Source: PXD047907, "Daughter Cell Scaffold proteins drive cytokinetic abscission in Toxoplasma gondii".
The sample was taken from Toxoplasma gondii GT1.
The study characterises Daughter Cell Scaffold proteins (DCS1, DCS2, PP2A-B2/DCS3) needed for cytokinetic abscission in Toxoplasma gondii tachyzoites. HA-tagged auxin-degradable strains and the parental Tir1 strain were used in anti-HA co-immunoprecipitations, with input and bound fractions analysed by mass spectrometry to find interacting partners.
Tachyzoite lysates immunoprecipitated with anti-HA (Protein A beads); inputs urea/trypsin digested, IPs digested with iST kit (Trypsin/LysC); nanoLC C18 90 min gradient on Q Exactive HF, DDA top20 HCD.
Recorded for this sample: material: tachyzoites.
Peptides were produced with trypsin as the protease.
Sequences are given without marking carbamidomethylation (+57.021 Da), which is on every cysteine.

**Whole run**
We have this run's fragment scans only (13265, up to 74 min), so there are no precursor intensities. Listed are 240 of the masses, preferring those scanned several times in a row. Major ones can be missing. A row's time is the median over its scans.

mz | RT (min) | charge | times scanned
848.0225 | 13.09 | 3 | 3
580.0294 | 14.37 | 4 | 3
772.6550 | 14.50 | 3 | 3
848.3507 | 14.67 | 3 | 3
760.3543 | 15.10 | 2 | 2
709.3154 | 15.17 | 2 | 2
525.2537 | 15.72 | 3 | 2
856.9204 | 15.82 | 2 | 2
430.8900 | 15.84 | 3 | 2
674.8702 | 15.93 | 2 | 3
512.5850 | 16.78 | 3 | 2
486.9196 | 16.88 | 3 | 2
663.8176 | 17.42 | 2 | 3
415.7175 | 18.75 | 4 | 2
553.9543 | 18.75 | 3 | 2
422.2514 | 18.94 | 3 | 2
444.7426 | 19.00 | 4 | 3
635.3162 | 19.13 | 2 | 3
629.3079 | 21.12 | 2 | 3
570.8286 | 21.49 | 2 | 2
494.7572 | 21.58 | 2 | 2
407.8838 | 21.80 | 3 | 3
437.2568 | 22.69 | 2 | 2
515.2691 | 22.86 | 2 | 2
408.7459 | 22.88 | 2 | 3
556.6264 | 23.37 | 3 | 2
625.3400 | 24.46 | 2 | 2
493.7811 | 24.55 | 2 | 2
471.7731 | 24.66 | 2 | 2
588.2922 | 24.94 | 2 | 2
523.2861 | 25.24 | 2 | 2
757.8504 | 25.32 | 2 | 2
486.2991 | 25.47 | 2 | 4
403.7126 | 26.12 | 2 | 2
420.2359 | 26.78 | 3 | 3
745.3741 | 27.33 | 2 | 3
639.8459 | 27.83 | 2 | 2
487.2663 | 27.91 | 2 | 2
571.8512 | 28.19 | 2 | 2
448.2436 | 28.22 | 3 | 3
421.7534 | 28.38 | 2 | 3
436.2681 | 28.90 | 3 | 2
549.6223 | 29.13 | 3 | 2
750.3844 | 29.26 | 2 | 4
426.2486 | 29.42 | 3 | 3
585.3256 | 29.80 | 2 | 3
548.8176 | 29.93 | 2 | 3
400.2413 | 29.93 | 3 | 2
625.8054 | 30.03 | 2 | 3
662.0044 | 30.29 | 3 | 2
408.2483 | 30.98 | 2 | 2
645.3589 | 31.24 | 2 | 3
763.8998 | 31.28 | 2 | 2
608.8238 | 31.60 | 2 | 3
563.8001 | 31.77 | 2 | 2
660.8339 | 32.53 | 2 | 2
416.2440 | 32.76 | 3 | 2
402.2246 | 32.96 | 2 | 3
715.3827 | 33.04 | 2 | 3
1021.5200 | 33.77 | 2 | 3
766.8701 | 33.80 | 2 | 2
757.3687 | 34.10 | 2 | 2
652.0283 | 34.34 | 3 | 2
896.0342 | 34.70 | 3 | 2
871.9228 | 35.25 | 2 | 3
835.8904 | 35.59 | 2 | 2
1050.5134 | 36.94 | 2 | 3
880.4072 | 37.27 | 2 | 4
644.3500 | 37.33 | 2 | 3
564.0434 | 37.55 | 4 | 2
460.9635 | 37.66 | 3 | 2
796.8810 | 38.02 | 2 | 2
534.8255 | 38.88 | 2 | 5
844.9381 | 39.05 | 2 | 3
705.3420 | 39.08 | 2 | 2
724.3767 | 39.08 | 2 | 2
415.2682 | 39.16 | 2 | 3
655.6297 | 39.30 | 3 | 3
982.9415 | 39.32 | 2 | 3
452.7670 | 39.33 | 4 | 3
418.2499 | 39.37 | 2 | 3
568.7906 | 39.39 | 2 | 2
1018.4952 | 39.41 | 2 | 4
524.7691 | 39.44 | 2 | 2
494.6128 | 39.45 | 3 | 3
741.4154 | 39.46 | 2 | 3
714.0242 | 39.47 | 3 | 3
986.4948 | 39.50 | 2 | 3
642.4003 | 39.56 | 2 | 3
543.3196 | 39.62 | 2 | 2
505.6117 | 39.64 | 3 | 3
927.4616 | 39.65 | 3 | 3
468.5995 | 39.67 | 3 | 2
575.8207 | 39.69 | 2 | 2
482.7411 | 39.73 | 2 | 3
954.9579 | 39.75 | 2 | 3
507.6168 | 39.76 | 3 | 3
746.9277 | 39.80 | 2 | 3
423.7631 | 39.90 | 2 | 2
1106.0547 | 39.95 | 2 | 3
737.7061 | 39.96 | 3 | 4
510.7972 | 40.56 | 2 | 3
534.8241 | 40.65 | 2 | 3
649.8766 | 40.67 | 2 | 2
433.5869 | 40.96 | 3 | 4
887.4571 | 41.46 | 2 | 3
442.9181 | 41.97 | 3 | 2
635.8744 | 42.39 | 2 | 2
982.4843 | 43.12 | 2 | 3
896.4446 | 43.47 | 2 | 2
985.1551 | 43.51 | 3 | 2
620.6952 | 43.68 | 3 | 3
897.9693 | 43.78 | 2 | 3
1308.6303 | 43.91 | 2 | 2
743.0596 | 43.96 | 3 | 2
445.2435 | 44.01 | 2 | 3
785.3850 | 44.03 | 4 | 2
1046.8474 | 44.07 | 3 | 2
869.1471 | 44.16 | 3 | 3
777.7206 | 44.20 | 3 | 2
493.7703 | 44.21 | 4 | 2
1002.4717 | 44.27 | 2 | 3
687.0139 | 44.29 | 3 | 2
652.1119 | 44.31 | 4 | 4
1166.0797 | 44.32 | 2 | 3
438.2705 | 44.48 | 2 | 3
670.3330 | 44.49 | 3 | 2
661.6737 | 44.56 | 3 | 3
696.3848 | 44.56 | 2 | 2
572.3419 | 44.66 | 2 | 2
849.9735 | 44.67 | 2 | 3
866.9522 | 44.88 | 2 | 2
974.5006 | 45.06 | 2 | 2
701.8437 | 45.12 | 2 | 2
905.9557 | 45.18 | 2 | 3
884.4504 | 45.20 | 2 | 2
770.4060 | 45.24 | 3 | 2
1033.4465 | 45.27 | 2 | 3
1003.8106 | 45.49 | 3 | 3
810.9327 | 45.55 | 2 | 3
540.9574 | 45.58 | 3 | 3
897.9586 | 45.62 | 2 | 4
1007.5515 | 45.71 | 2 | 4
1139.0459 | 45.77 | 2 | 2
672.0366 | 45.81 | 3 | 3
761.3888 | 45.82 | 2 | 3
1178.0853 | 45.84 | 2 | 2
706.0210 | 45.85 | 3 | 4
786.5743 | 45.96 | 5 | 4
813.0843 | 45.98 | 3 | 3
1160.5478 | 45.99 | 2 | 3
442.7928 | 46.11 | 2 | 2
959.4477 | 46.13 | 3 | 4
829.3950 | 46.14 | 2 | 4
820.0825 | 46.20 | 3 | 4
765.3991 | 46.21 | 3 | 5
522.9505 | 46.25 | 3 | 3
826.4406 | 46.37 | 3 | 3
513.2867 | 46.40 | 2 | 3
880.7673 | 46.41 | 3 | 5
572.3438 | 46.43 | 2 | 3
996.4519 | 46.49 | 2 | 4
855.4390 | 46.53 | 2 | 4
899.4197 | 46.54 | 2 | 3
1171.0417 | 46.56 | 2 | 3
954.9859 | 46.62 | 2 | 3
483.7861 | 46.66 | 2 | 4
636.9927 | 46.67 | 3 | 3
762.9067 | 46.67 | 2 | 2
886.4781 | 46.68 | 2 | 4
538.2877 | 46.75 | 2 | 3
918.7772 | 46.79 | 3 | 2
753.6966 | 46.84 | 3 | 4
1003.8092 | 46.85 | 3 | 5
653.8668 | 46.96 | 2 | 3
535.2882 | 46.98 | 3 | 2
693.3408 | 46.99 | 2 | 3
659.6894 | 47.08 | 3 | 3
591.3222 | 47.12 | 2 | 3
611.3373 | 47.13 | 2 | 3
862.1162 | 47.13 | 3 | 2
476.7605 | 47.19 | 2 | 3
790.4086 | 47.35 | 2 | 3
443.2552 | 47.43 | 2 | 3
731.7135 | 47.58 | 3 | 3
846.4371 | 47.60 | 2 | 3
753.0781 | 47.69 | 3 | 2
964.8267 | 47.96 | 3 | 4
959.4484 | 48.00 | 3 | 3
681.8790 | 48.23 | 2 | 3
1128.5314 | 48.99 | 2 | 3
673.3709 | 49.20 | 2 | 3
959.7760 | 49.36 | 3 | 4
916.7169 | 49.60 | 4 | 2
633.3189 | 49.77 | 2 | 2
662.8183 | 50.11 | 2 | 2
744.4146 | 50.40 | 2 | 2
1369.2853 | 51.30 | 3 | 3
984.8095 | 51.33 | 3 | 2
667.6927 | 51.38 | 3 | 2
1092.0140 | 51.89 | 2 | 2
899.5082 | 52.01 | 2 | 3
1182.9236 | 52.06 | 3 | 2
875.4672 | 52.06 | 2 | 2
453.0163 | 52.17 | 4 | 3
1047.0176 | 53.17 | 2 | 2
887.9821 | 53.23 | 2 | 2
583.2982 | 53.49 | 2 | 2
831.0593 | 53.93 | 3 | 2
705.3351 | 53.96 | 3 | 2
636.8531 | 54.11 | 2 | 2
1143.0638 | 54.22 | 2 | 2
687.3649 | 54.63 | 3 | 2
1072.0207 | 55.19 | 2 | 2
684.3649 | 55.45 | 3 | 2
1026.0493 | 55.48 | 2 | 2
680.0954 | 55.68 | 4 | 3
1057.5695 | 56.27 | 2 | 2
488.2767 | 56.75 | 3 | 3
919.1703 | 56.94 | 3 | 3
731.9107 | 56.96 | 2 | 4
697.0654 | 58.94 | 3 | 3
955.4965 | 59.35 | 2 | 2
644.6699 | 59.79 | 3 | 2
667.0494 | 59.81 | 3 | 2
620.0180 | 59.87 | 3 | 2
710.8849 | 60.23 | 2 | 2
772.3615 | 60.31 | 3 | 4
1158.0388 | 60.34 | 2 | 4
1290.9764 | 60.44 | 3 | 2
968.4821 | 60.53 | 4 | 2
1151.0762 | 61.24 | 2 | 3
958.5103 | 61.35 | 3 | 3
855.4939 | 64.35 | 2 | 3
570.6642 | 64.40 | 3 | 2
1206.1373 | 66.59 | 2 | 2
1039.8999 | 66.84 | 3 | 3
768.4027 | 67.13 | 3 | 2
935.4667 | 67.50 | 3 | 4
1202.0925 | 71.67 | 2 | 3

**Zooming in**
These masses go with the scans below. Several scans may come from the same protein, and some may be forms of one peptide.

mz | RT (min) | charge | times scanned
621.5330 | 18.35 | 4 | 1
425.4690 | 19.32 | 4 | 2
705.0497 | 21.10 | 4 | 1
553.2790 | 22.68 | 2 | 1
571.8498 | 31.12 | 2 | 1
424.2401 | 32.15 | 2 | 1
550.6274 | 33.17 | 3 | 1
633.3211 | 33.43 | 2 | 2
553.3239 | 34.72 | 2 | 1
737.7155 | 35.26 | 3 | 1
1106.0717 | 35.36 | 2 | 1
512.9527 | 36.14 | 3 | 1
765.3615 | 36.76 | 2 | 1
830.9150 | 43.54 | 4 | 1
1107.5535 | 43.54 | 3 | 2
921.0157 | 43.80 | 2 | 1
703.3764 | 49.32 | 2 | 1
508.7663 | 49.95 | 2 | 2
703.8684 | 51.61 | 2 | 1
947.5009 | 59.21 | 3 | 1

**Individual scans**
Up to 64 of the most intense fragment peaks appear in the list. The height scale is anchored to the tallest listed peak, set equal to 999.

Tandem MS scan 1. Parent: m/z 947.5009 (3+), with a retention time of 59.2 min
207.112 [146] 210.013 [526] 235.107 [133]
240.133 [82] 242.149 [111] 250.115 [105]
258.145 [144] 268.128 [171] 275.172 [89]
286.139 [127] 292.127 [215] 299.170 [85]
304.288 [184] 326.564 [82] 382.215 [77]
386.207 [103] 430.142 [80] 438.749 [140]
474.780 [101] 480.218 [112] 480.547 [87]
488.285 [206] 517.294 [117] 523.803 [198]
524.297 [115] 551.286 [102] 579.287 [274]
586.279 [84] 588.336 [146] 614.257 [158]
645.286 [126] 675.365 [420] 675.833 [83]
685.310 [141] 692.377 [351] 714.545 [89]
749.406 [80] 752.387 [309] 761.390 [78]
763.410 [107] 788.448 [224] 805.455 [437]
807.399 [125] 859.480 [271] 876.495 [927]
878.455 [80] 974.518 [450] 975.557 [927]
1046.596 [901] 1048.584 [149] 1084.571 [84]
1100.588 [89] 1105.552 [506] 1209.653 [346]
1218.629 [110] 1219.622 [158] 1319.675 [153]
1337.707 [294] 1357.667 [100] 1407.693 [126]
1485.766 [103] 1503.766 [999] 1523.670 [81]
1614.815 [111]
Peak assignments: y(2) at 275.17 | y(4) at 517.29 | y(5) at 588.34 | y(6) at 675.37 | y(7) at 788.45 | y(8) at 859.48 | y(9) at 974.52 | y(10) at 1105.55 | y(11) at 1218.63 | y(12) at 1319.68 | y(14) at 1503.77 | y(14)++ at 752.39 | b(5) at 480.22 | b(6) at 579.29 | b(7) at 692.38 | b(8) at 805.46 | b(9) at 876.50 | b(9)++ at 438.75 | b(10) at 975.56 | b(10)++ at 488.29 | b(11) at 1046.60 | b(11)++ at 523.80 | b(12) at 1209.65 | b(13) at 1337.71 | y(2)-NH3 at 258.15 | y(3)-H2O at 386.21 | y(14)-H2O at 1485.77 | y(15)-NH3 at 1614.82 | y(15)-H2O++ at 807.40 | int. AY-CO at 207.11 | int. AY at 235.11 | int. AVA at 242.15 | int. PST-H2O at 268.13 | int. PST at 286.14 | int. YQ at 292.13 | int. PSTLMD at 645.29 | y(11) isotope at 1219.62
Best candidate: AGVDHVILAVAYQPSTLMDALSALEQK
Confidence: 0.99
Other candidates: -

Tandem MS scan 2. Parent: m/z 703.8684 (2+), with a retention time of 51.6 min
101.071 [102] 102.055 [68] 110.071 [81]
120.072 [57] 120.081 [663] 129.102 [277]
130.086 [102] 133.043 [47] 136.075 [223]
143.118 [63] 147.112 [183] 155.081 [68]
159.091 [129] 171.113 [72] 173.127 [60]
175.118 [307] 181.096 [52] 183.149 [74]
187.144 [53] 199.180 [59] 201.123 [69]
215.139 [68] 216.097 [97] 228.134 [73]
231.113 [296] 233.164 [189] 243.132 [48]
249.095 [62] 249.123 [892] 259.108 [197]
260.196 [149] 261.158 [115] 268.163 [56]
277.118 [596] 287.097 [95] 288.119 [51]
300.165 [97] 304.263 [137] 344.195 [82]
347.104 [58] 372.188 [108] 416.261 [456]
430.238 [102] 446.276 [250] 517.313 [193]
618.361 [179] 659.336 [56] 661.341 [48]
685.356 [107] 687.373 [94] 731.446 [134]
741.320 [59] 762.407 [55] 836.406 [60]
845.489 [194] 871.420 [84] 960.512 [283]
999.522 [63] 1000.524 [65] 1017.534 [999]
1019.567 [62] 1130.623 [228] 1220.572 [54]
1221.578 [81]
Peak assignments: y(1) at 147.11 | y(2) at 260.20 | y(3) at 446.28 | y(4) at 517.31 | y(5) at 618.36 | y(6) at 731.45 | y(7) at 845.49 | y(8) at 960.51 | y(9) at 1017.53 | y(10) at 1130.62 | b(2) at 277.12 | y(1)-H2O at 129.10 | y(1)-NH3 at 130.09 | y(9)-H2O at 999.52 | b(2)-H2O at 259.11 | b(3)-H2O at 372.19 | a(1) at 102.06 | a(2) at 249.12 | int. IG-CO at 143.12 | int. IG at 171.11 | int. LT-CO at 187.14 | int. LT at 215.14 | int. NL at 228.13 | int. FI-CO at 233.16 | int. FI at 261.16 | int. GN(+0.98)N at 287.10 | imm. F at 120.08 | imm. W at 159.09 | y(9)-H2O isotope at 1000.52
Best candidate: EFIGN(+0.98)NLTAWLK
Confidence: 0.95
Other candidates: -

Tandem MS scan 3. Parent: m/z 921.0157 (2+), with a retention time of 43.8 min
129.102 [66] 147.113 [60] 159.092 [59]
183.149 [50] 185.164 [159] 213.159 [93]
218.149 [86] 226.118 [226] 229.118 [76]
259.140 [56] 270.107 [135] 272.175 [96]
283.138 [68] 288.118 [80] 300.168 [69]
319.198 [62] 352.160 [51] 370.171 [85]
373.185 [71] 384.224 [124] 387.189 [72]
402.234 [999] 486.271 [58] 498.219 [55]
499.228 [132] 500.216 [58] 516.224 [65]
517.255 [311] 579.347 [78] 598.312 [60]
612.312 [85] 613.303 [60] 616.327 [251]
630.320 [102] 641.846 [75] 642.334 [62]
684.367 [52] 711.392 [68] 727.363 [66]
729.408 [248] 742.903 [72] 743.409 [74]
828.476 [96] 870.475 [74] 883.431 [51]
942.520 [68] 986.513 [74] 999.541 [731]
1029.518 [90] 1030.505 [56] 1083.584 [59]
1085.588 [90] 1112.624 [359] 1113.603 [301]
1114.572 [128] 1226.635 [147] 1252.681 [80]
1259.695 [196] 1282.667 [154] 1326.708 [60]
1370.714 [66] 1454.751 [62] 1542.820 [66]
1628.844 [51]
Peak assignments: y(1) at 147.11 | y(2) at 218.15 | y(4) at 402.23 | y(5) at 517.26 | y(6) at 616.33 | y(8) at 828.48 | y(9) at 942.52 | y(10) at 999.54 | y(12) at 1259.70 | y(14)++ at 742.90 | y(16) at 1628.84 | b(2) at 213.16 | y(1)-H2O at 129.10 | y(4)-H2O at 384.22 | y(6)-H2O at 598.31 | y(13)-NH3 at 1370.71 | a(2) at 185.16 | int. PQ at 226.12 | int. GPQ at 283.14 | int. SGPQ at 370.17 | int. PQF at 373.19 | int. PQFI at 486.27 | y(14)++ isotope at 743.41
Best candidate: LVSGPQFIGNVLVDPSAK
Confidence: 0.99
Other candidates: -
Looks chimeric with: ASEVEVLNEYQFLTAK, charge 2, m/z 920.97; its peaks: b(3) at 288.12 | y(3) at 319.20 | b(4) at 387.19 | b(5) at 516.22 | y(5) at 579.35 | y(10) at 1226.64 | y(12) at 1454.75

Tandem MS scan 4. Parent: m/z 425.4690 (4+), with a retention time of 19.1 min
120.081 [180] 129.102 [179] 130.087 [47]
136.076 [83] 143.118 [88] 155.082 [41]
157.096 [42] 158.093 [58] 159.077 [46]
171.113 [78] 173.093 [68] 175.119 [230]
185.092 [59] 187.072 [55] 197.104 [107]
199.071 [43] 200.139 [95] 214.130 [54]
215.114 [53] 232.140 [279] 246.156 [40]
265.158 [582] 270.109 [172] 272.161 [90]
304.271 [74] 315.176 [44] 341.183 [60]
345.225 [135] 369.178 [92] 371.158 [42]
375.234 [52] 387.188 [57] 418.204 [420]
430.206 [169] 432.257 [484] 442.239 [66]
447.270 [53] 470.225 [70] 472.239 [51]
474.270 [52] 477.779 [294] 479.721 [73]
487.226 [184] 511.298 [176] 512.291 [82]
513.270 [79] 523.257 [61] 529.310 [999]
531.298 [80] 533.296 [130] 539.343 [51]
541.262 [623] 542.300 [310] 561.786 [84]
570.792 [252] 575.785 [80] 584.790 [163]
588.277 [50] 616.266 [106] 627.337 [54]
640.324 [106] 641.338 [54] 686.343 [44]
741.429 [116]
Peak assignments: no assignments
Best candidate: no confident match

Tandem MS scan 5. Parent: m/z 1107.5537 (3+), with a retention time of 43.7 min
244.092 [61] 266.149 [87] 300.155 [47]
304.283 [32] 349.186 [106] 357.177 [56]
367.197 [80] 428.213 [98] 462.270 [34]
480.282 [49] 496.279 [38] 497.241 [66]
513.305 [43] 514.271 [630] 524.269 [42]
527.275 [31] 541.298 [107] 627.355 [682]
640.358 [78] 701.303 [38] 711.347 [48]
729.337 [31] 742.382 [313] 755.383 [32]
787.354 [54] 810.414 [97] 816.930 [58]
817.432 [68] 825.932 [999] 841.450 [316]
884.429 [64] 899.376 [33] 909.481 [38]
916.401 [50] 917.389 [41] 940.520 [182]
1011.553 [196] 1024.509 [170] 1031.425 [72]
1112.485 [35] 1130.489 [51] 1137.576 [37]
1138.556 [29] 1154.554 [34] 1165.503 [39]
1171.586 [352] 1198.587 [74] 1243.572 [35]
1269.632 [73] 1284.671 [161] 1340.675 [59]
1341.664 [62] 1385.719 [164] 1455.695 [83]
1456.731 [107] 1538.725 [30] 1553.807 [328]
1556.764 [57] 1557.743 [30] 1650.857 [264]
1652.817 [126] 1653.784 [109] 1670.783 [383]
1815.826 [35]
Peak assignments: y(4) at 514.27 | y(5) at 627.36 | y(6) at 742.38 | y(7) at 841.45 | y(8) at 940.52 | y(9) at 1011.55 | y(10) at 1171.59 | y(11) at 1284.67 | y(12) at 1385.72 | y(14) at 1553.81 | y(15) at 1650.86 | y(15)++ at 825.93 | b(3) at 300.16 | b(4) at 428.21 | b(5) at 541.30 | b(6) at 640.36 | b(7) at 755.38 | b(8) at 884.43 | b(11) at 1198.59 | b(12) at 1269.63 | b(13) at 1340.68 | b(14) at 1455.70 | b(16) at 1670.78 | y(4)-NH3 at 497.24 | y(10)-NH3 at 1154.55 | y(15)-H2O++ at 816.93 | b(5)-NH3 at 524.27 | b(15)-H2O at 1538.73 | a(5) at 513.31 | int. DQ at 244.09 | int. PPA at 266.15 | int. LDQ at 357.18 | int. PPAT at 367.20 | int. PPATL at 480.28 | y(15)-H2O++ isotope at 817.43
Best candidate: ALDQLVDEGKEAADTNPPATLCAVVDLPQNR
Confidence: 0.99
Other candidates: -

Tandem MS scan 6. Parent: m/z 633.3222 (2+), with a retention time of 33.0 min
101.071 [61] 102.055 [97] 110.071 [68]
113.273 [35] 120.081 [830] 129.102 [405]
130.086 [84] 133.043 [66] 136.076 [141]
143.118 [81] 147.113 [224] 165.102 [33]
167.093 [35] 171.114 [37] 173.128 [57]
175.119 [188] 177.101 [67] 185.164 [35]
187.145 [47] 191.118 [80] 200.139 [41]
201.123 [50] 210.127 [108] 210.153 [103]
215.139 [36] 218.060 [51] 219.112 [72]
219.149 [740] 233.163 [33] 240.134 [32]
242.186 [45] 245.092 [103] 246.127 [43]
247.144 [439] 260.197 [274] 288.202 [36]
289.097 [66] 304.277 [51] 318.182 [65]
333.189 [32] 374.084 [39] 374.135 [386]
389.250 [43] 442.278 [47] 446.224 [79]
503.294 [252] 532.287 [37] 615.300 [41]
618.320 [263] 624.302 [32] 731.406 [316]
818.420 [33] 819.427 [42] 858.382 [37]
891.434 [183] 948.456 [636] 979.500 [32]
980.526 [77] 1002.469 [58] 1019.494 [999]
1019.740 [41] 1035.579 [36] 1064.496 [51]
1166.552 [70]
Peak assignments: y(1) at 175.12 | y(2) at 288.20 | y(3) at 389.25 | y(4) at 503.29 | y(5) at 618.32 | y(6) at 731.41 | y(7) at 891.43 | y(7)++ at 446.22 | y(8) at 948.46 | y(9) at 1019.49 | y(10) at 1166.55 | b(2) at 247.14 | b(3) at 318.18 | y(9)-NH3 at 1002.47 | a(2) at 219.15 | int. TI-CO at 187.15 | int. FA-CO at 191.12 | int. TI at 215.14 | int. GC at 218.06 | int. FA at 219.11 | int. AGC at 289.10 | imm. F at 120.08 | imm. C(cam) at 133.04
Best candidate: VFAGCLDNTIR
Confidence: 0.99
Other candidates: -

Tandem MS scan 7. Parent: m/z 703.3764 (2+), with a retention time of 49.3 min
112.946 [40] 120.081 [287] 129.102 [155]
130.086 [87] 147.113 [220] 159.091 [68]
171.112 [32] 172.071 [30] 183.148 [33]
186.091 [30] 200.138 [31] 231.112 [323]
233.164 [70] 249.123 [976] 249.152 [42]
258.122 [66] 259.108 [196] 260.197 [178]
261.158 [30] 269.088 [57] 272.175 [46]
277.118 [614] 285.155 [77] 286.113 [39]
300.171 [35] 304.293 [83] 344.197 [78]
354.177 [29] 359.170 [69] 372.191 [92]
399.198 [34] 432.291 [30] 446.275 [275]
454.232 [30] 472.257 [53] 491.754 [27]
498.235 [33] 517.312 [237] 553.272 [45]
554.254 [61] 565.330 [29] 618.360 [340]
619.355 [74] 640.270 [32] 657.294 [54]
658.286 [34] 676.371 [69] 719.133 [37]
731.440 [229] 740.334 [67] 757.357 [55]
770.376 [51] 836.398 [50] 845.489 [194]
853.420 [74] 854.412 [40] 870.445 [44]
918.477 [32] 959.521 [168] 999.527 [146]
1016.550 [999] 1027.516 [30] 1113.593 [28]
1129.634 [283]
Relative to scan 2, this peptide measures about 0.98 Da lighter. The peaks in common include that scan's b(2), y(1), y(2), y(3), y(4), y(5), y(6) and y(7). Shifted by that mass: that scan's y(8) to 959.52, y(9) to 1016.55, y(10) to 1129.63.
Peak assignments: y(1) at 147.11 | y(2) at 260.20 | y(3) at 446.28 | y(4) at 517.31 | y(5) at 618.36 | y(6) at 731.44 | y(7) at 845.49 | y(8) at 959.52 | y(9) at 1016.55 | y(10) at 1129.63 | b(2) at 277.12 | y(1)-H2O at 129.10 | y(1)-NH3 at 130.09 | y(9)-NH3 at 999.53 | b(2)-H2O at 259.11 | b(3)-H2O at 372.19 | b(6)-H2O at 657.29 | b(6)-NH3 at 658.29 | b(7)-H2O at 770.38 | a(2) at 249.12 | int. IG at 171.11 | int. GN at 172.07 | int. FI-CO at 233.16 | int. AW at 258.12 | int. FI at 261.16 | int. WL-CO at 272.18 | int. IGN at 285.16 | int. GNN at 286.11 | int. WL at 300.17 | int. TAW at 359.17 | int. IGNN at 399.20 | int. LTAW at 472.26 | imm. F at 120.08 | imm. W at 159.09
Best candidate: EFIGNNLTAWLK
Confidence: 0.99
Other candidates: -

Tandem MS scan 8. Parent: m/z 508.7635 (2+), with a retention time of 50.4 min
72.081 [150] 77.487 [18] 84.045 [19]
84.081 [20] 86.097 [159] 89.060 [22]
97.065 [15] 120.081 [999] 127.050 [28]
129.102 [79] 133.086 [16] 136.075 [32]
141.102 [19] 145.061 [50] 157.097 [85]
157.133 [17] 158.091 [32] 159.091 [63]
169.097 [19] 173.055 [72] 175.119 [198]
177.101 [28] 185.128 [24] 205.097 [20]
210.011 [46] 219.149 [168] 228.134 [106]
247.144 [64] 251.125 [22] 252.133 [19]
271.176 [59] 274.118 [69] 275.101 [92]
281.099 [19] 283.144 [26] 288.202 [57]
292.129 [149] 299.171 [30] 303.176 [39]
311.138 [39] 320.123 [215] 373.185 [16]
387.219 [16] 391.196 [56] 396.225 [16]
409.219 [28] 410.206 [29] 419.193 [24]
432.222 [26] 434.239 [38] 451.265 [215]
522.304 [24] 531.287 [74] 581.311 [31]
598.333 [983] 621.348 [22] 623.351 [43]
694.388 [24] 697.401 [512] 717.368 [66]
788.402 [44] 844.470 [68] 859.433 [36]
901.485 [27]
Peak assignments: y(1) at 175.12 | y(2) at 288.20 | y(3) at 451.27 | y(4) at 598.33 | y(5) at 697.40 | y(6) at 844.47 | y(7) at 901.49 | b(2) at 173.06 | b(3) at 320.12 | b(4) at 419.19 | y(1)-NH3 at 158.09 | y(2)-NH3 at 271.18 | y(3)-NH3 at 434.24 | y(4)-NH3 at 581.31 | a(2) at 145.06 | a(3) at 292.13 | a(4) at 391.20 | int. GF-CO at 177.10 | int. GF at 205.10 | int. FV-CO at 219.15 | int. FV at 247.14 | int. FY-CO at 283.14 | int. FY at 311.14 | int. VFY at 410.21 | imm. V at 72.08 | imm. L/I at 86.10 | imm. F at 120.08 | imm. Y at 136.08
Best candidate: N(+0.98)GFVFYLR
Confidence: 0.99
Other candidates: -

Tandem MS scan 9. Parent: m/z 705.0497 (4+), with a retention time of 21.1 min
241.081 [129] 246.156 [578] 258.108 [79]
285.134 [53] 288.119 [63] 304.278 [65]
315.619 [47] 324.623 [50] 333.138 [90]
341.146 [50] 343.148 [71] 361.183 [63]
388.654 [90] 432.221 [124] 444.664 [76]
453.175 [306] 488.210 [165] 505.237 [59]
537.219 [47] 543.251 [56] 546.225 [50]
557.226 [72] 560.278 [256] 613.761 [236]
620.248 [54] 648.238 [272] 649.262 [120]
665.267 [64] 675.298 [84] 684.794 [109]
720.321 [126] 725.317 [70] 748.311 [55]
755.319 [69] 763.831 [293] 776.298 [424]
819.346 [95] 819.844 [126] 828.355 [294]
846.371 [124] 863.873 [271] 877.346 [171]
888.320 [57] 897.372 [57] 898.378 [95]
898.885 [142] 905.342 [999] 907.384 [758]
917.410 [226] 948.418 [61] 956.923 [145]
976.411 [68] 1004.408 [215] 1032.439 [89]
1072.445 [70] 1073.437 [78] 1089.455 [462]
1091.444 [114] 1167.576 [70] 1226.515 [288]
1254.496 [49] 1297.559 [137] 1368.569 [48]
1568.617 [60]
Peak assignments: y(2) at 246.16 | y(3) at 361.18 | y(4) at 432.22 | y(5) at 560.28 | y(6) at 675.30 | y(8) at 846.37 | y(9) at 917.41 | y(10) at 1032.44 | y(11) at 1089.46 | y(12) at 1226.52 | y(12)++ at 613.76 | y(13) at 1297.56 | y(14)++ at 684.79 | y(15)++ at 720.32 | y(16)++ at 763.83 | y(17)++ at 828.36 | y(18)++ at 863.87 | y(19)++ at 907.38 | y(20)++ at 956.92 | b(4) at 488.21 | b(5) at 648.24 | b(5)++ at 324.62 | b(6) at 776.30 | b(6)++ at 388.65 | b(7) at 905.34 | b(7)++ at 453.18 | b(8) at 1004.41 | b(9) at 1091.44 | b(9)++ at 546.23 | y(5)-NH3 at 543.25 | y(16)-NH3++ at 755.32 | y(17)-H2O++ at 819.35 | y(17)-NH3++ at 819.84 | y(19)-H2O++ at 898.38 | y(19)-NH3++ at 898.89 | y(20)-NH3++ at 948.42 | b(5)-H2O++ at 315.62 | b(7)-NH3 at 888.32 | b(7)-NH3++ at 444.66 | b(9)-H2O at 1073.44 | b(9)-H2O++ at 537.22 | a(5) at 620.25 | a(7) at 877.35 | a(8) at 976.41 | int. QE at 258.11 | int. SAE at 288.12
Best candidate: DRESCQEVSAESAAAHGDAGNDQADAR
Confidence: 0.99
Other candidates: -

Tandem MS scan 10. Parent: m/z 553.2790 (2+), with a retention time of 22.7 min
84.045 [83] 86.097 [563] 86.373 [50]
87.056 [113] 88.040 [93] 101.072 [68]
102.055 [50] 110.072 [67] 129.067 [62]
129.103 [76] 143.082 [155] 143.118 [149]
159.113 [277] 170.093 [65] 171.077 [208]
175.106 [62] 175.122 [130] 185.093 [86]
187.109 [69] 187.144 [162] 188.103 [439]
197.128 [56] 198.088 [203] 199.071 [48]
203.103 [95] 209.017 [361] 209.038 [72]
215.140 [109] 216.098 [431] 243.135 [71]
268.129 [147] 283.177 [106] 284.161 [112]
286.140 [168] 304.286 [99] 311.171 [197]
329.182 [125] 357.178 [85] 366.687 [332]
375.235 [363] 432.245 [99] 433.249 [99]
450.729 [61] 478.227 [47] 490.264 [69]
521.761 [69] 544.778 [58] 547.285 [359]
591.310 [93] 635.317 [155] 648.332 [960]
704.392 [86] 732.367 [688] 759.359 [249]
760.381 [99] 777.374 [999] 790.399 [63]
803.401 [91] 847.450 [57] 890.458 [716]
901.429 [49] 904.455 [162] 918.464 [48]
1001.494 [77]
Peak assignments: y(1) at 175.12 | y(3) at 375.24 | y(4) at 490.26 | y(5) at 547.29 | y(6) at 648.33 | y(7) at 777.37 | y(8) at 890.46 | b(2) at 216.10 | b(3) at 329.18 | y(7)-H2O at 759.36 | b(2)-H2O at 198.09 | b(2)-NH3 at 199.07 | b(3)-H2O at 311.17 | a(1) at 87.06 | a(2) at 188.10 | int. TL-CO at 187.14 | int. TL-H2O at 197.13 | int. TL at 215.14 | int. LE at 243.14 | imm. E-H2O at 84.05 | imm. L/I at 86.10 | imm. D at 88.04 | imm. E at 102.06
Best candidate: NTLETGDSLR
Confidence: 0.99
Other candidates: -

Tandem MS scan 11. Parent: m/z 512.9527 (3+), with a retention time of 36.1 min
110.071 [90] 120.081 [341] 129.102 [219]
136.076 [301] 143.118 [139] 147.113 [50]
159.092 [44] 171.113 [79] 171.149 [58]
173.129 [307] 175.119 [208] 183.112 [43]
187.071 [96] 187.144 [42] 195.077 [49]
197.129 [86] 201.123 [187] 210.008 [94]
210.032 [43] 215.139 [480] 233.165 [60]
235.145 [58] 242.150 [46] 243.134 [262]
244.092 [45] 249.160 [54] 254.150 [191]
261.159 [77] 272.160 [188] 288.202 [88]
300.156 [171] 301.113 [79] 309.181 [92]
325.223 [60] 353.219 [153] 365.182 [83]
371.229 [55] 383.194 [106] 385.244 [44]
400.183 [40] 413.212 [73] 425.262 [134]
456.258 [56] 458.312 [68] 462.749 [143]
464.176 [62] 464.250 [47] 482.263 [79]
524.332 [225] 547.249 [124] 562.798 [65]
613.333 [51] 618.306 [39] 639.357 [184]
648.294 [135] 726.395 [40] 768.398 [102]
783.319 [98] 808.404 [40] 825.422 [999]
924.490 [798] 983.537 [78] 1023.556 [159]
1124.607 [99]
Peak assignments: y(1) at 175.12 | y(2) at 288.20 | y(3) at 425.26 | y(4) at 524.33 | y(5) at 639.36 | y(6) at 768.40 | y(7) at 825.42 | y(7)++ at 413.21 | y(8) at 924.49 | y(8)++ at 462.75 | y(9) at 1023.56 | y(10) at 1124.61 | b(2) at 243.13 | b(3) at 300.16 | a(2) at 215.14 | a(3) at 272.16 | int. GL-CO at 143.12 | int. GL at 171.11 | int. TV-CO at 173.13 | int. TV-H2O at 183.11 | int. EG at 187.07 | int. TV at 201.12 | int. GLTV at 371.23 | imm. H at 110.07
Best candidate: IEGLTVVGEDVHIR
Confidence: 0.99
Other candidates: -

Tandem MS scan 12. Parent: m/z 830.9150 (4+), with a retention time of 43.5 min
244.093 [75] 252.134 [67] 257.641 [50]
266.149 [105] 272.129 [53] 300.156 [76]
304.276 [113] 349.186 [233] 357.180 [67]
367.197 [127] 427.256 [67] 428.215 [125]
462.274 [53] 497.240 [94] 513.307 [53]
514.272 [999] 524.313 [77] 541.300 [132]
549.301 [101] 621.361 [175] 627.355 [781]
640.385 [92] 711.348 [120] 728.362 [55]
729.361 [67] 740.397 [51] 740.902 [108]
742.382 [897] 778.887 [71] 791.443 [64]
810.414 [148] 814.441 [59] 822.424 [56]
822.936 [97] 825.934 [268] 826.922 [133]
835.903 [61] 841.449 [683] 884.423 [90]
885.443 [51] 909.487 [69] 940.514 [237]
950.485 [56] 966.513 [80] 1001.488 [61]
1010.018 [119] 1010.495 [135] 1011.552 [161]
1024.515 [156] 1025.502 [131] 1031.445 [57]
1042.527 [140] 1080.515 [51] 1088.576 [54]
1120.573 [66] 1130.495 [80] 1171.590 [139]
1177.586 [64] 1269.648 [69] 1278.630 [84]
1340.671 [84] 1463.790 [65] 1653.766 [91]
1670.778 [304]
The same neutral mass as scan 5, in a different charge state and at about the same time. The peaks in common include scan 5's y(4), y(5), y(6), y(7), y(8), y(9), y(10) and y(15)++.
Peak assignments: y(4) at 514.27 | y(4)++ at 257.64 | y(5) at 627.36 | y(6) at 742.38 | y(7) at 841.45 | y(8) at 940.51 | y(9) at 1011.55 | y(10) at 1171.59 | y(15)++ at 825.93 | b(3) at 300.16 | b(4) at 428.22 | b(5) at 541.30 | b(8) at 884.42 | b(12) at 1269.65 | b(13) at 1340.67 | b(14)++ at 728.36 | b(15)++ at 778.89 | b(16) at 1670.78 | b(16)++ at 835.90 | y(4)-NH3 at 497.24 | b(16)-NH3 at 1653.77 | b(20)-NH3++ at 1010.50 | a(5) at 513.31 | int. DQ at 244.09 | int. PPA at 266.15 | int. LDQ at 357.18 | int. PPAT at 367.20 | int. VVDL at 427.26
Best candidate: ALDQLVDEGKEAADTNPPATLCAVVDLPQNR
Confidence: 0.99
Other candidates: -

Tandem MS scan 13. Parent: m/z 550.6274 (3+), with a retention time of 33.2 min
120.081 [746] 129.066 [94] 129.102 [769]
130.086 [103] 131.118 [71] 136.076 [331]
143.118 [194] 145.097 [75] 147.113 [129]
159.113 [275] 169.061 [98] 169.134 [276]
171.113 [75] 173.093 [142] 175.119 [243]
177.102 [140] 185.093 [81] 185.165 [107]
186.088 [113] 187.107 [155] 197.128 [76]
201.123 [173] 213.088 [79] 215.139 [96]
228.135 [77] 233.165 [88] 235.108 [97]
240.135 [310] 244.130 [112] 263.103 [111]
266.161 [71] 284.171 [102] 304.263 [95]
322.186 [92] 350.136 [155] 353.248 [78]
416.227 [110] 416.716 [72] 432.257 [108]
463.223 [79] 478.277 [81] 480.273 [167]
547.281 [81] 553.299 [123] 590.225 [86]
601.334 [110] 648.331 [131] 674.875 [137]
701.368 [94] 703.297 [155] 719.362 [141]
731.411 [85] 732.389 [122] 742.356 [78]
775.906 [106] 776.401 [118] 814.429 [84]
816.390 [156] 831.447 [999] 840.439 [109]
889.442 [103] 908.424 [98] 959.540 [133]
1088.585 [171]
Peak assignments: y(1) at 175.12 | y(4) at 478.28 | y(7) at 831.45 | y(7)++ at 416.23 | y(8) at 959.54 | y(8)++ at 480.27 | y(9) at 1088.59 | y(10)++ at 601.33 | y(11)++ at 674.88 | y(12)++ at 732.39 | y(13)++ at 775.91 | b(2) at 187.11 | a(2) at 159.11 | int. SDF at 350.14 | imm. F at 120.08 | y(13)++ isotope at 776.40
Best candidate: VSDFIEKPQQFVGR
Confidence: 0.99
Other candidates: -

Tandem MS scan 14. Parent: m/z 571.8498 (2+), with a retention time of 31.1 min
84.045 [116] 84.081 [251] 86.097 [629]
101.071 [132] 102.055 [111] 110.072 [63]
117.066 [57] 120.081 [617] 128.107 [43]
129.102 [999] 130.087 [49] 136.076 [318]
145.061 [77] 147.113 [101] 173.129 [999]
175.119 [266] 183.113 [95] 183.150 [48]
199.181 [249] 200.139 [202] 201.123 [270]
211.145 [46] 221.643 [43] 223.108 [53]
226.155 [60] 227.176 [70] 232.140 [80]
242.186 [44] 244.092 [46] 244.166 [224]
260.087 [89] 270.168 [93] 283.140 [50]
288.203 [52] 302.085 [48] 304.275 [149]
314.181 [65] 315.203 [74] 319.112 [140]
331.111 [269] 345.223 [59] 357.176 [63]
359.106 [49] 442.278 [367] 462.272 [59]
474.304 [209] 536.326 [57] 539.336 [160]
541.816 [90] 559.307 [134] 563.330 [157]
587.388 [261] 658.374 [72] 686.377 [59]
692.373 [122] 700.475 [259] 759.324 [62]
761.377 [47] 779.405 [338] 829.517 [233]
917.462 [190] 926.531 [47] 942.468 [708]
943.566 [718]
Peak assignments: y(1) at 175.12 | y(2) at 288.20 | y(4) at 474.30 | y(5) at 587.39 | y(6) at 700.48 | y(7) at 829.52 | y(8) at 943.57 | y(9)++ at 536.33 | b(2) at 200.14 | b(3) at 314.18 | y(8)-NH3 at 926.53 | b(2)-NH3 at 183.11 | precursor-NH3++ at 563.33 | int. NEL at 357.18 | imm. E-H2O at 84.05 | imm. K-NH3 at 84.08 | imm. L/I at 86.10 | imm. E at 102.06
Best candidate: AKNELLSVLR
Confidence: 0.99
Other candidates: -

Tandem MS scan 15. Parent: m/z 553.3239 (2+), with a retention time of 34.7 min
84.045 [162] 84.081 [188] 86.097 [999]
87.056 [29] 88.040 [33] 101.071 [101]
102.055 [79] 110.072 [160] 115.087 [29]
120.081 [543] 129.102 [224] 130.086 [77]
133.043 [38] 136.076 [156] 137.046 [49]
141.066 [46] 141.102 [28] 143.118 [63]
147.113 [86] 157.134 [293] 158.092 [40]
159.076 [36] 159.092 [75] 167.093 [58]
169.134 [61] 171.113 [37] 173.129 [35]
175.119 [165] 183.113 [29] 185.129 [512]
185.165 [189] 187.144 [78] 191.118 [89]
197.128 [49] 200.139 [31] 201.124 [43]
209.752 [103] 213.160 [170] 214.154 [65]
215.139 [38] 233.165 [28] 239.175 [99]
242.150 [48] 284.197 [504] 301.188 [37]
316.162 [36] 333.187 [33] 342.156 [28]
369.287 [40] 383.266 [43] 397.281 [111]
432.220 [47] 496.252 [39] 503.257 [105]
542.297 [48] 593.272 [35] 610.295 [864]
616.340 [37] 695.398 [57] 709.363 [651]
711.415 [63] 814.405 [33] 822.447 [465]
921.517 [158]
Peak assignments: y(1) at 175.12 | y(3) at 333.19 | y(4) at 496.25 | y(6) at 610.30 | y(7) at 709.36 | y(8) at 822.45 | y(9) at 921.52 | b(2) at 185.13 | b(3) at 284.20 | b(4) at 397.28 | y(1)-NH3 at 158.09 | y(3)-NH3 at 316.16 | y(6)-NH3 at 593.27 | a(2) at 157.13 | a(4) at 369.29 | int. GT-H2O at 141.07 | int. GT at 159.08 | int. LV-CO at 185.17 | int. LV at 213.16 | imm. L/I at 86.10 | imm. Y at 136.08
Best candidate: ALVLVGGYGTR
Confidence: 0.99
Other candidates: -

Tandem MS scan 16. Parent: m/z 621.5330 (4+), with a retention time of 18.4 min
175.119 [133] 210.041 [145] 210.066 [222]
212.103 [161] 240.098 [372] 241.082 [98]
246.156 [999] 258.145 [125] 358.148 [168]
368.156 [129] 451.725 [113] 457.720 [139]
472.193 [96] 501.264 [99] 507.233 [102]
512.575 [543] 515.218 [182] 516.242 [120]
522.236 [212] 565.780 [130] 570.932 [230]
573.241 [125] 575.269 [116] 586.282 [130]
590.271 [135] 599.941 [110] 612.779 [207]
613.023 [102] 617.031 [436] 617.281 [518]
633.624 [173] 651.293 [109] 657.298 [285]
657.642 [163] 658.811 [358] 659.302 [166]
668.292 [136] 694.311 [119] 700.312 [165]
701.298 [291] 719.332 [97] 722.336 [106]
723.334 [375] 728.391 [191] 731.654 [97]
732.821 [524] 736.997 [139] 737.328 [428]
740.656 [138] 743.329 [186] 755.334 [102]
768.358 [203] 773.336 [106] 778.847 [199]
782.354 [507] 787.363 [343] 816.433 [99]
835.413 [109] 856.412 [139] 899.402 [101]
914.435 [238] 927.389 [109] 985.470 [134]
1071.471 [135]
Peak assignments: y(1) at 175.12 | y(2) at 246.16 | y(8)++ at 451.73 | y(9)++ at 516.24 | y(10)++ at 565.78 | y(12)++ at 658.81 | y(13)++ at 723.33 | y(14)++ at 787.36 | y(15)+++ at 570.93 | y(16)++ at 899.40 | y(16)+++ at 599.94 | y(17)+++ at 633.62 | y(18)+++ at 657.30 | y(19)+++ at 700.31 | b(7) at 773.34 | y(9)-H2O++ at 507.23 | y(14)-NH3++ at 778.85 | b(2)-NH3 at 240.10 | b(3)-NH3 at 368.16 | b(6)-H2O at 668.29 | b(7)-H2O at 755.33 | precursor-H2O++++ at 617.03 | precursor-NH3++++ at 617.28
Best candidate: QQQEATSHQEGEVENGVDRDAR
Confidence: 0.99
Other candidates: -

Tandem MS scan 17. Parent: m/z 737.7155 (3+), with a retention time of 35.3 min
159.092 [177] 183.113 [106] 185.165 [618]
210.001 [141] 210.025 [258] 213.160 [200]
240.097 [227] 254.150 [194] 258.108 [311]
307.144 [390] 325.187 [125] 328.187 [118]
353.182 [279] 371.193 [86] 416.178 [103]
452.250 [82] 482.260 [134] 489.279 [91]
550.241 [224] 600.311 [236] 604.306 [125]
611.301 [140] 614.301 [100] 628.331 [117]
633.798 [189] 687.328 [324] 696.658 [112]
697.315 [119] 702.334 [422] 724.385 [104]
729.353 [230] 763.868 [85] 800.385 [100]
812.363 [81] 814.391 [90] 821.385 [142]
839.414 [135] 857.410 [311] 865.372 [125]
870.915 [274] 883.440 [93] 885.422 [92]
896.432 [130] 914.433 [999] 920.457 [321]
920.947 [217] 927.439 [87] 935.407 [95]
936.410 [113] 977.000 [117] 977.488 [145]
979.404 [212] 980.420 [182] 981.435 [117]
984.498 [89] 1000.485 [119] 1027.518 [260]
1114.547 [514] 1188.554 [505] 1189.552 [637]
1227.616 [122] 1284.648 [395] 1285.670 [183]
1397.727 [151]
Peak assignments: y(6) at 600.31 | y(7) at 729.35 | y(8) at 800.39 | y(9) at 857.41 | y(10) at 914.43 | y(11) at 1027.52 | y(12) at 1114.55 | y(13) at 1227.62 | y(14) at 1284.65 | y(15) at 1397.73 | b(2) at 213.16 | b(3) at 328.19 | b(6) at 628.33 | b(8) at 814.39 | b(10) at 984.50 | y(10)-H2O at 896.43 | y(19)-NH3++ at 883.44 | b(6)-NH3 at 611.30 | a(2) at 185.17 | int. AGE-H2O at 240.10 | int. AGE at 258.11 | int. AGEL at 371.19 | int. DTQA at 416.18
Best candidate: VIDTQAGELGLSLGGAEGTSHAK
Confidence: 0.99
Other candidates: -

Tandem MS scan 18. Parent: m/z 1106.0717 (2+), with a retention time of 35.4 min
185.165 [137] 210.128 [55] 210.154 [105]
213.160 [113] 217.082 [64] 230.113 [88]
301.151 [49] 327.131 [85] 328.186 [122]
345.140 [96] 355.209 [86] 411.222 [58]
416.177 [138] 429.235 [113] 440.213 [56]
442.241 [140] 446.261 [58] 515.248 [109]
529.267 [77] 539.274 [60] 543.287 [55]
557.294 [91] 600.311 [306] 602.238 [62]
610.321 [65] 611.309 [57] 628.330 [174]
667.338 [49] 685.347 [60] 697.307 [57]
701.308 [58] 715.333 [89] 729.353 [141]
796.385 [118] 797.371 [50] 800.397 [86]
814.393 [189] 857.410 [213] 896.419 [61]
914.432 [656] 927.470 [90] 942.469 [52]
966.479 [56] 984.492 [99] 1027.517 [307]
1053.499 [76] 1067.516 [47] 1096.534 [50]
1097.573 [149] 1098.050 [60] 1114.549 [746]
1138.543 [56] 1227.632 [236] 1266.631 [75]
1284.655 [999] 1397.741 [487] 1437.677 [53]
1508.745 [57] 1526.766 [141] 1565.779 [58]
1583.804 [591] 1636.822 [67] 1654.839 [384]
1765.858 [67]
The same neutral mass as scan 17, in a different charge state and at about the same time. Shared peaks include scan 17's y(8), y(9), y(10), y(11), y(12), y(13), y(14) and y(15).
Peak assignments: y(3) at 355.21 | y(4) at 442.24 | y(5) at 543.29 | y(6) at 600.31 | y(7) at 729.35 | y(8) at 800.40 | y(9) at 857.41 | y(10) at 914.43 | y(11) at 1027.52 | y(12) at 1114.55 | y(13) at 1227.63 | y(14) at 1284.66 | y(15) at 1397.74 | y(17) at 1583.80 | y(18) at 1654.84 | y(20)++ at 942.47 | b(2) at 213.16 | b(3) at 328.19 | b(4) at 429.24 | b(5) at 557.29 | b(6) at 628.33 | b(7) at 685.35 | b(8) at 814.39 | b(9) at 927.47 | b(10) at 984.49 | y(10)-H2O at 896.42 | y(12)-H2O at 1096.53 | y(17)-H2O at 1565.78 | y(18)-H2O at 1636.82 | y(19)-NH3 at 1765.86 | b(4)-H2O at 411.22 | b(6)-H2O at 610.32 | b(6)-NH3 at 611.31 | b(7)-H2O at 667.34 | b(8)-H2O at 796.39 | b(8)-NH3 at 797.37 | a(2) at 185.17 | int. DT at 217.08 | int. TQ at 230.11 | int. TQA at 301.15 | int. DTQ-H2O at 327.13 | int. DTQ at 345.14 | int. DTQA at 416.18
Best candidate: VIDTQAGELGLSLGGAEGTSHAK
Confidence: 0.99
Other candidates: -

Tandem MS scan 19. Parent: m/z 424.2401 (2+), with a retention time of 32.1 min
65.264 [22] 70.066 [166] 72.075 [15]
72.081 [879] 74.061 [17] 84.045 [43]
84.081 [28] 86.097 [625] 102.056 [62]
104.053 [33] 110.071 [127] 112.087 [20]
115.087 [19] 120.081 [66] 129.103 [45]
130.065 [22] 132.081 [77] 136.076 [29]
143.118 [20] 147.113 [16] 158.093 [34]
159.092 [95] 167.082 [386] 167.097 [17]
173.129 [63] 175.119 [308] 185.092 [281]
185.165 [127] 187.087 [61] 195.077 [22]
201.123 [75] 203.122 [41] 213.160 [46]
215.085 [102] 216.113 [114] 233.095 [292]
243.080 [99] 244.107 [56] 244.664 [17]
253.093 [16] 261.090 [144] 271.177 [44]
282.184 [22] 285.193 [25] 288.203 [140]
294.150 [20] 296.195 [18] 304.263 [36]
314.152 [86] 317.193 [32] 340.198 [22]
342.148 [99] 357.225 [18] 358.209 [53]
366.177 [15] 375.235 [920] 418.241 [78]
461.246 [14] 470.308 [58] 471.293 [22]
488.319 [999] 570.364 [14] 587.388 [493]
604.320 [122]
Peak assignments: y(1) at 175.12 | y(2) at 288.20 | y(3) at 375.24 | y(4) at 488.32 | y(4)++ at 244.66 | y(5) at 587.39 | b(2) at 261.09 | y(1)-NH3 at 158.09 | y(2)-NH3 at 271.18 | y(3)-H2O at 357.23 | y(3)-NH3 at 358.21 | y(4)-H2O at 470.31 | y(4)-NH3 at 471.29 | y(5)-NH3 at 570.36 | y(5)-H2O++ at 285.19 | b(2)-H2O at 243.08 | b(3)-H2O at 342.15 | a(1) at 102.06 | a(2) at 233.10 | int. LS-CO at 173.13 | int. VL-CO at 185.17 | int. LS at 201.12 | int. VL at 213.16 | imm. V at 72.08 | imm. E-H2O at 84.05 | imm. L/I at 86.10 | imm. M at 104.05 | imm. R-NH3 at 112.09
Best candidate: EMVLSIR
Confidence: 0.99
Other candidates: -

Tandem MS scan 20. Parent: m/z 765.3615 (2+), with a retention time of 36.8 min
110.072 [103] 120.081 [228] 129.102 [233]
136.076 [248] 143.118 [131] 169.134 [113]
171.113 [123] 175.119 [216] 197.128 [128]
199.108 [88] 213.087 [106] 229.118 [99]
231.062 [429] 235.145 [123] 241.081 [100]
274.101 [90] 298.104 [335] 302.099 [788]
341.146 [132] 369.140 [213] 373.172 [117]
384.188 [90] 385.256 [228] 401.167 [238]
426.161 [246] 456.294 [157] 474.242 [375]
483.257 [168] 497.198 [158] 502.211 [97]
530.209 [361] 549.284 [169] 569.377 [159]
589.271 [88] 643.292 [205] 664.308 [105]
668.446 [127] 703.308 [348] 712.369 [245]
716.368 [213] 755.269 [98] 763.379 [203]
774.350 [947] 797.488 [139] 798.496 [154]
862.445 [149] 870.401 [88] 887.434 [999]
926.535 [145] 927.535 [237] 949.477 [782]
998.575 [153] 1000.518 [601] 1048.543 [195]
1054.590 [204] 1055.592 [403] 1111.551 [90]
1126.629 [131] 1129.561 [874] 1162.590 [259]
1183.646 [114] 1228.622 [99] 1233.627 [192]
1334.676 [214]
Peak assignments: no assignments
Best candidate: no confident match

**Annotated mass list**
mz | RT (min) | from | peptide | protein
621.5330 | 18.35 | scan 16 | QQQEATSHQEGEVENGVDRDAR | mannose-1-phosphate guanylyltransferase (S7WEZ8)
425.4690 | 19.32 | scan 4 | no label | -
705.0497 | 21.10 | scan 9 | DRESCQEVSAESAAAHGDAGNDQADAR | mannose-1-phosphate guanylyltransferase (S7WEZ8)
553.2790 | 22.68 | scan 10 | NTLETGDSLR | Uncharacterized protein (A0A125YSN2)
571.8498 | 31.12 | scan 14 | AKNELLSVLR | Uncharacterized protein (A0A125YSN2)
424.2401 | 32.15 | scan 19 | EMVLSIR | Uncharacterized protein (A0A125YSN2)
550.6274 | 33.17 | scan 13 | VSDFIEKPQQFVGR | mannose-1-phosphate guanylyltransferase (S7WEZ8)
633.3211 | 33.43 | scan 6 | VFAGCLDNTIR | U5 snRNP-specific protein (S7W8Z8)
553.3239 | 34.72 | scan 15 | ALVLVGGYGTR | mannose-1-phosphate guanylyltransferase (S7WEZ8)
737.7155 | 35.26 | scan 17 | VIDTQAGELGLSLGGAEGTSHAK | Uncharacterized protein (A0A125YSN2)
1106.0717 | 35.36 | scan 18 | VIDTQAGELGLSLGGAEGTSHAK | Uncharacterized protein (A0A125YSN2)
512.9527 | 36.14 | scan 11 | IEGLTVVGEDVHIR | mannose-1-phosphate guanylyltransferase (S7WEZ8)
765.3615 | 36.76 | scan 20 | no label | -
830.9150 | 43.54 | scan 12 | ALDQLVDEGKEAADTNPPATLCAVVDLPQNR | Uncharacterized protein (A0A125YSN2)
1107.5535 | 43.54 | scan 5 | ALDQLVDEGKEAADTNPPATLCAVVDLPQNR | Uncharacterized protein (A0A125YSN2)
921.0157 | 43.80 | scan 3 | LVSGPQFIGNVLVDPSAK | mannose-1-phosphate guanylyltransferase (S7WEZ8)
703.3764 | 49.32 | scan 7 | EFIGNNLTAWLK | Uncharacterized protein (A0A125YSN2)
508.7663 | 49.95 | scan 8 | N(+0.98)GFVFYLR | Uncharacterized protein (A0A125YSN2)
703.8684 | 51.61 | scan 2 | EFIGN(+0.98)NLTAWLK | Uncharacterized protein (A0A125YSN2)
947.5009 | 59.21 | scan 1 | AGVDHVILAVAYQPSTLMDALSALEQK | mannose-1-phosphate guanylyltransferase (S7WEZ8)

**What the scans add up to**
- Scans 1, 3, 9, 11, 13, 15 and 16: 7 peptides of mannose-1-phosphate guanylyltransferase (TGGT1_257960, S7WEZ8). These scans cover residues 3-13, 44-70, 127-153, 212-225, 294-315, 322-339 and 398-411 of its 439 residues.
- Scans 2, 5, 7, 8, 10, 12, 14, 17, 18 and 19: 7 peptides of Uncharacterized protein (TGGT1_209600, A0A125YSN2). These scans cover residues 71-80, 114-123, 252-274, 304-315, 345-351, 384-414 and 427-434 of its 451 residues.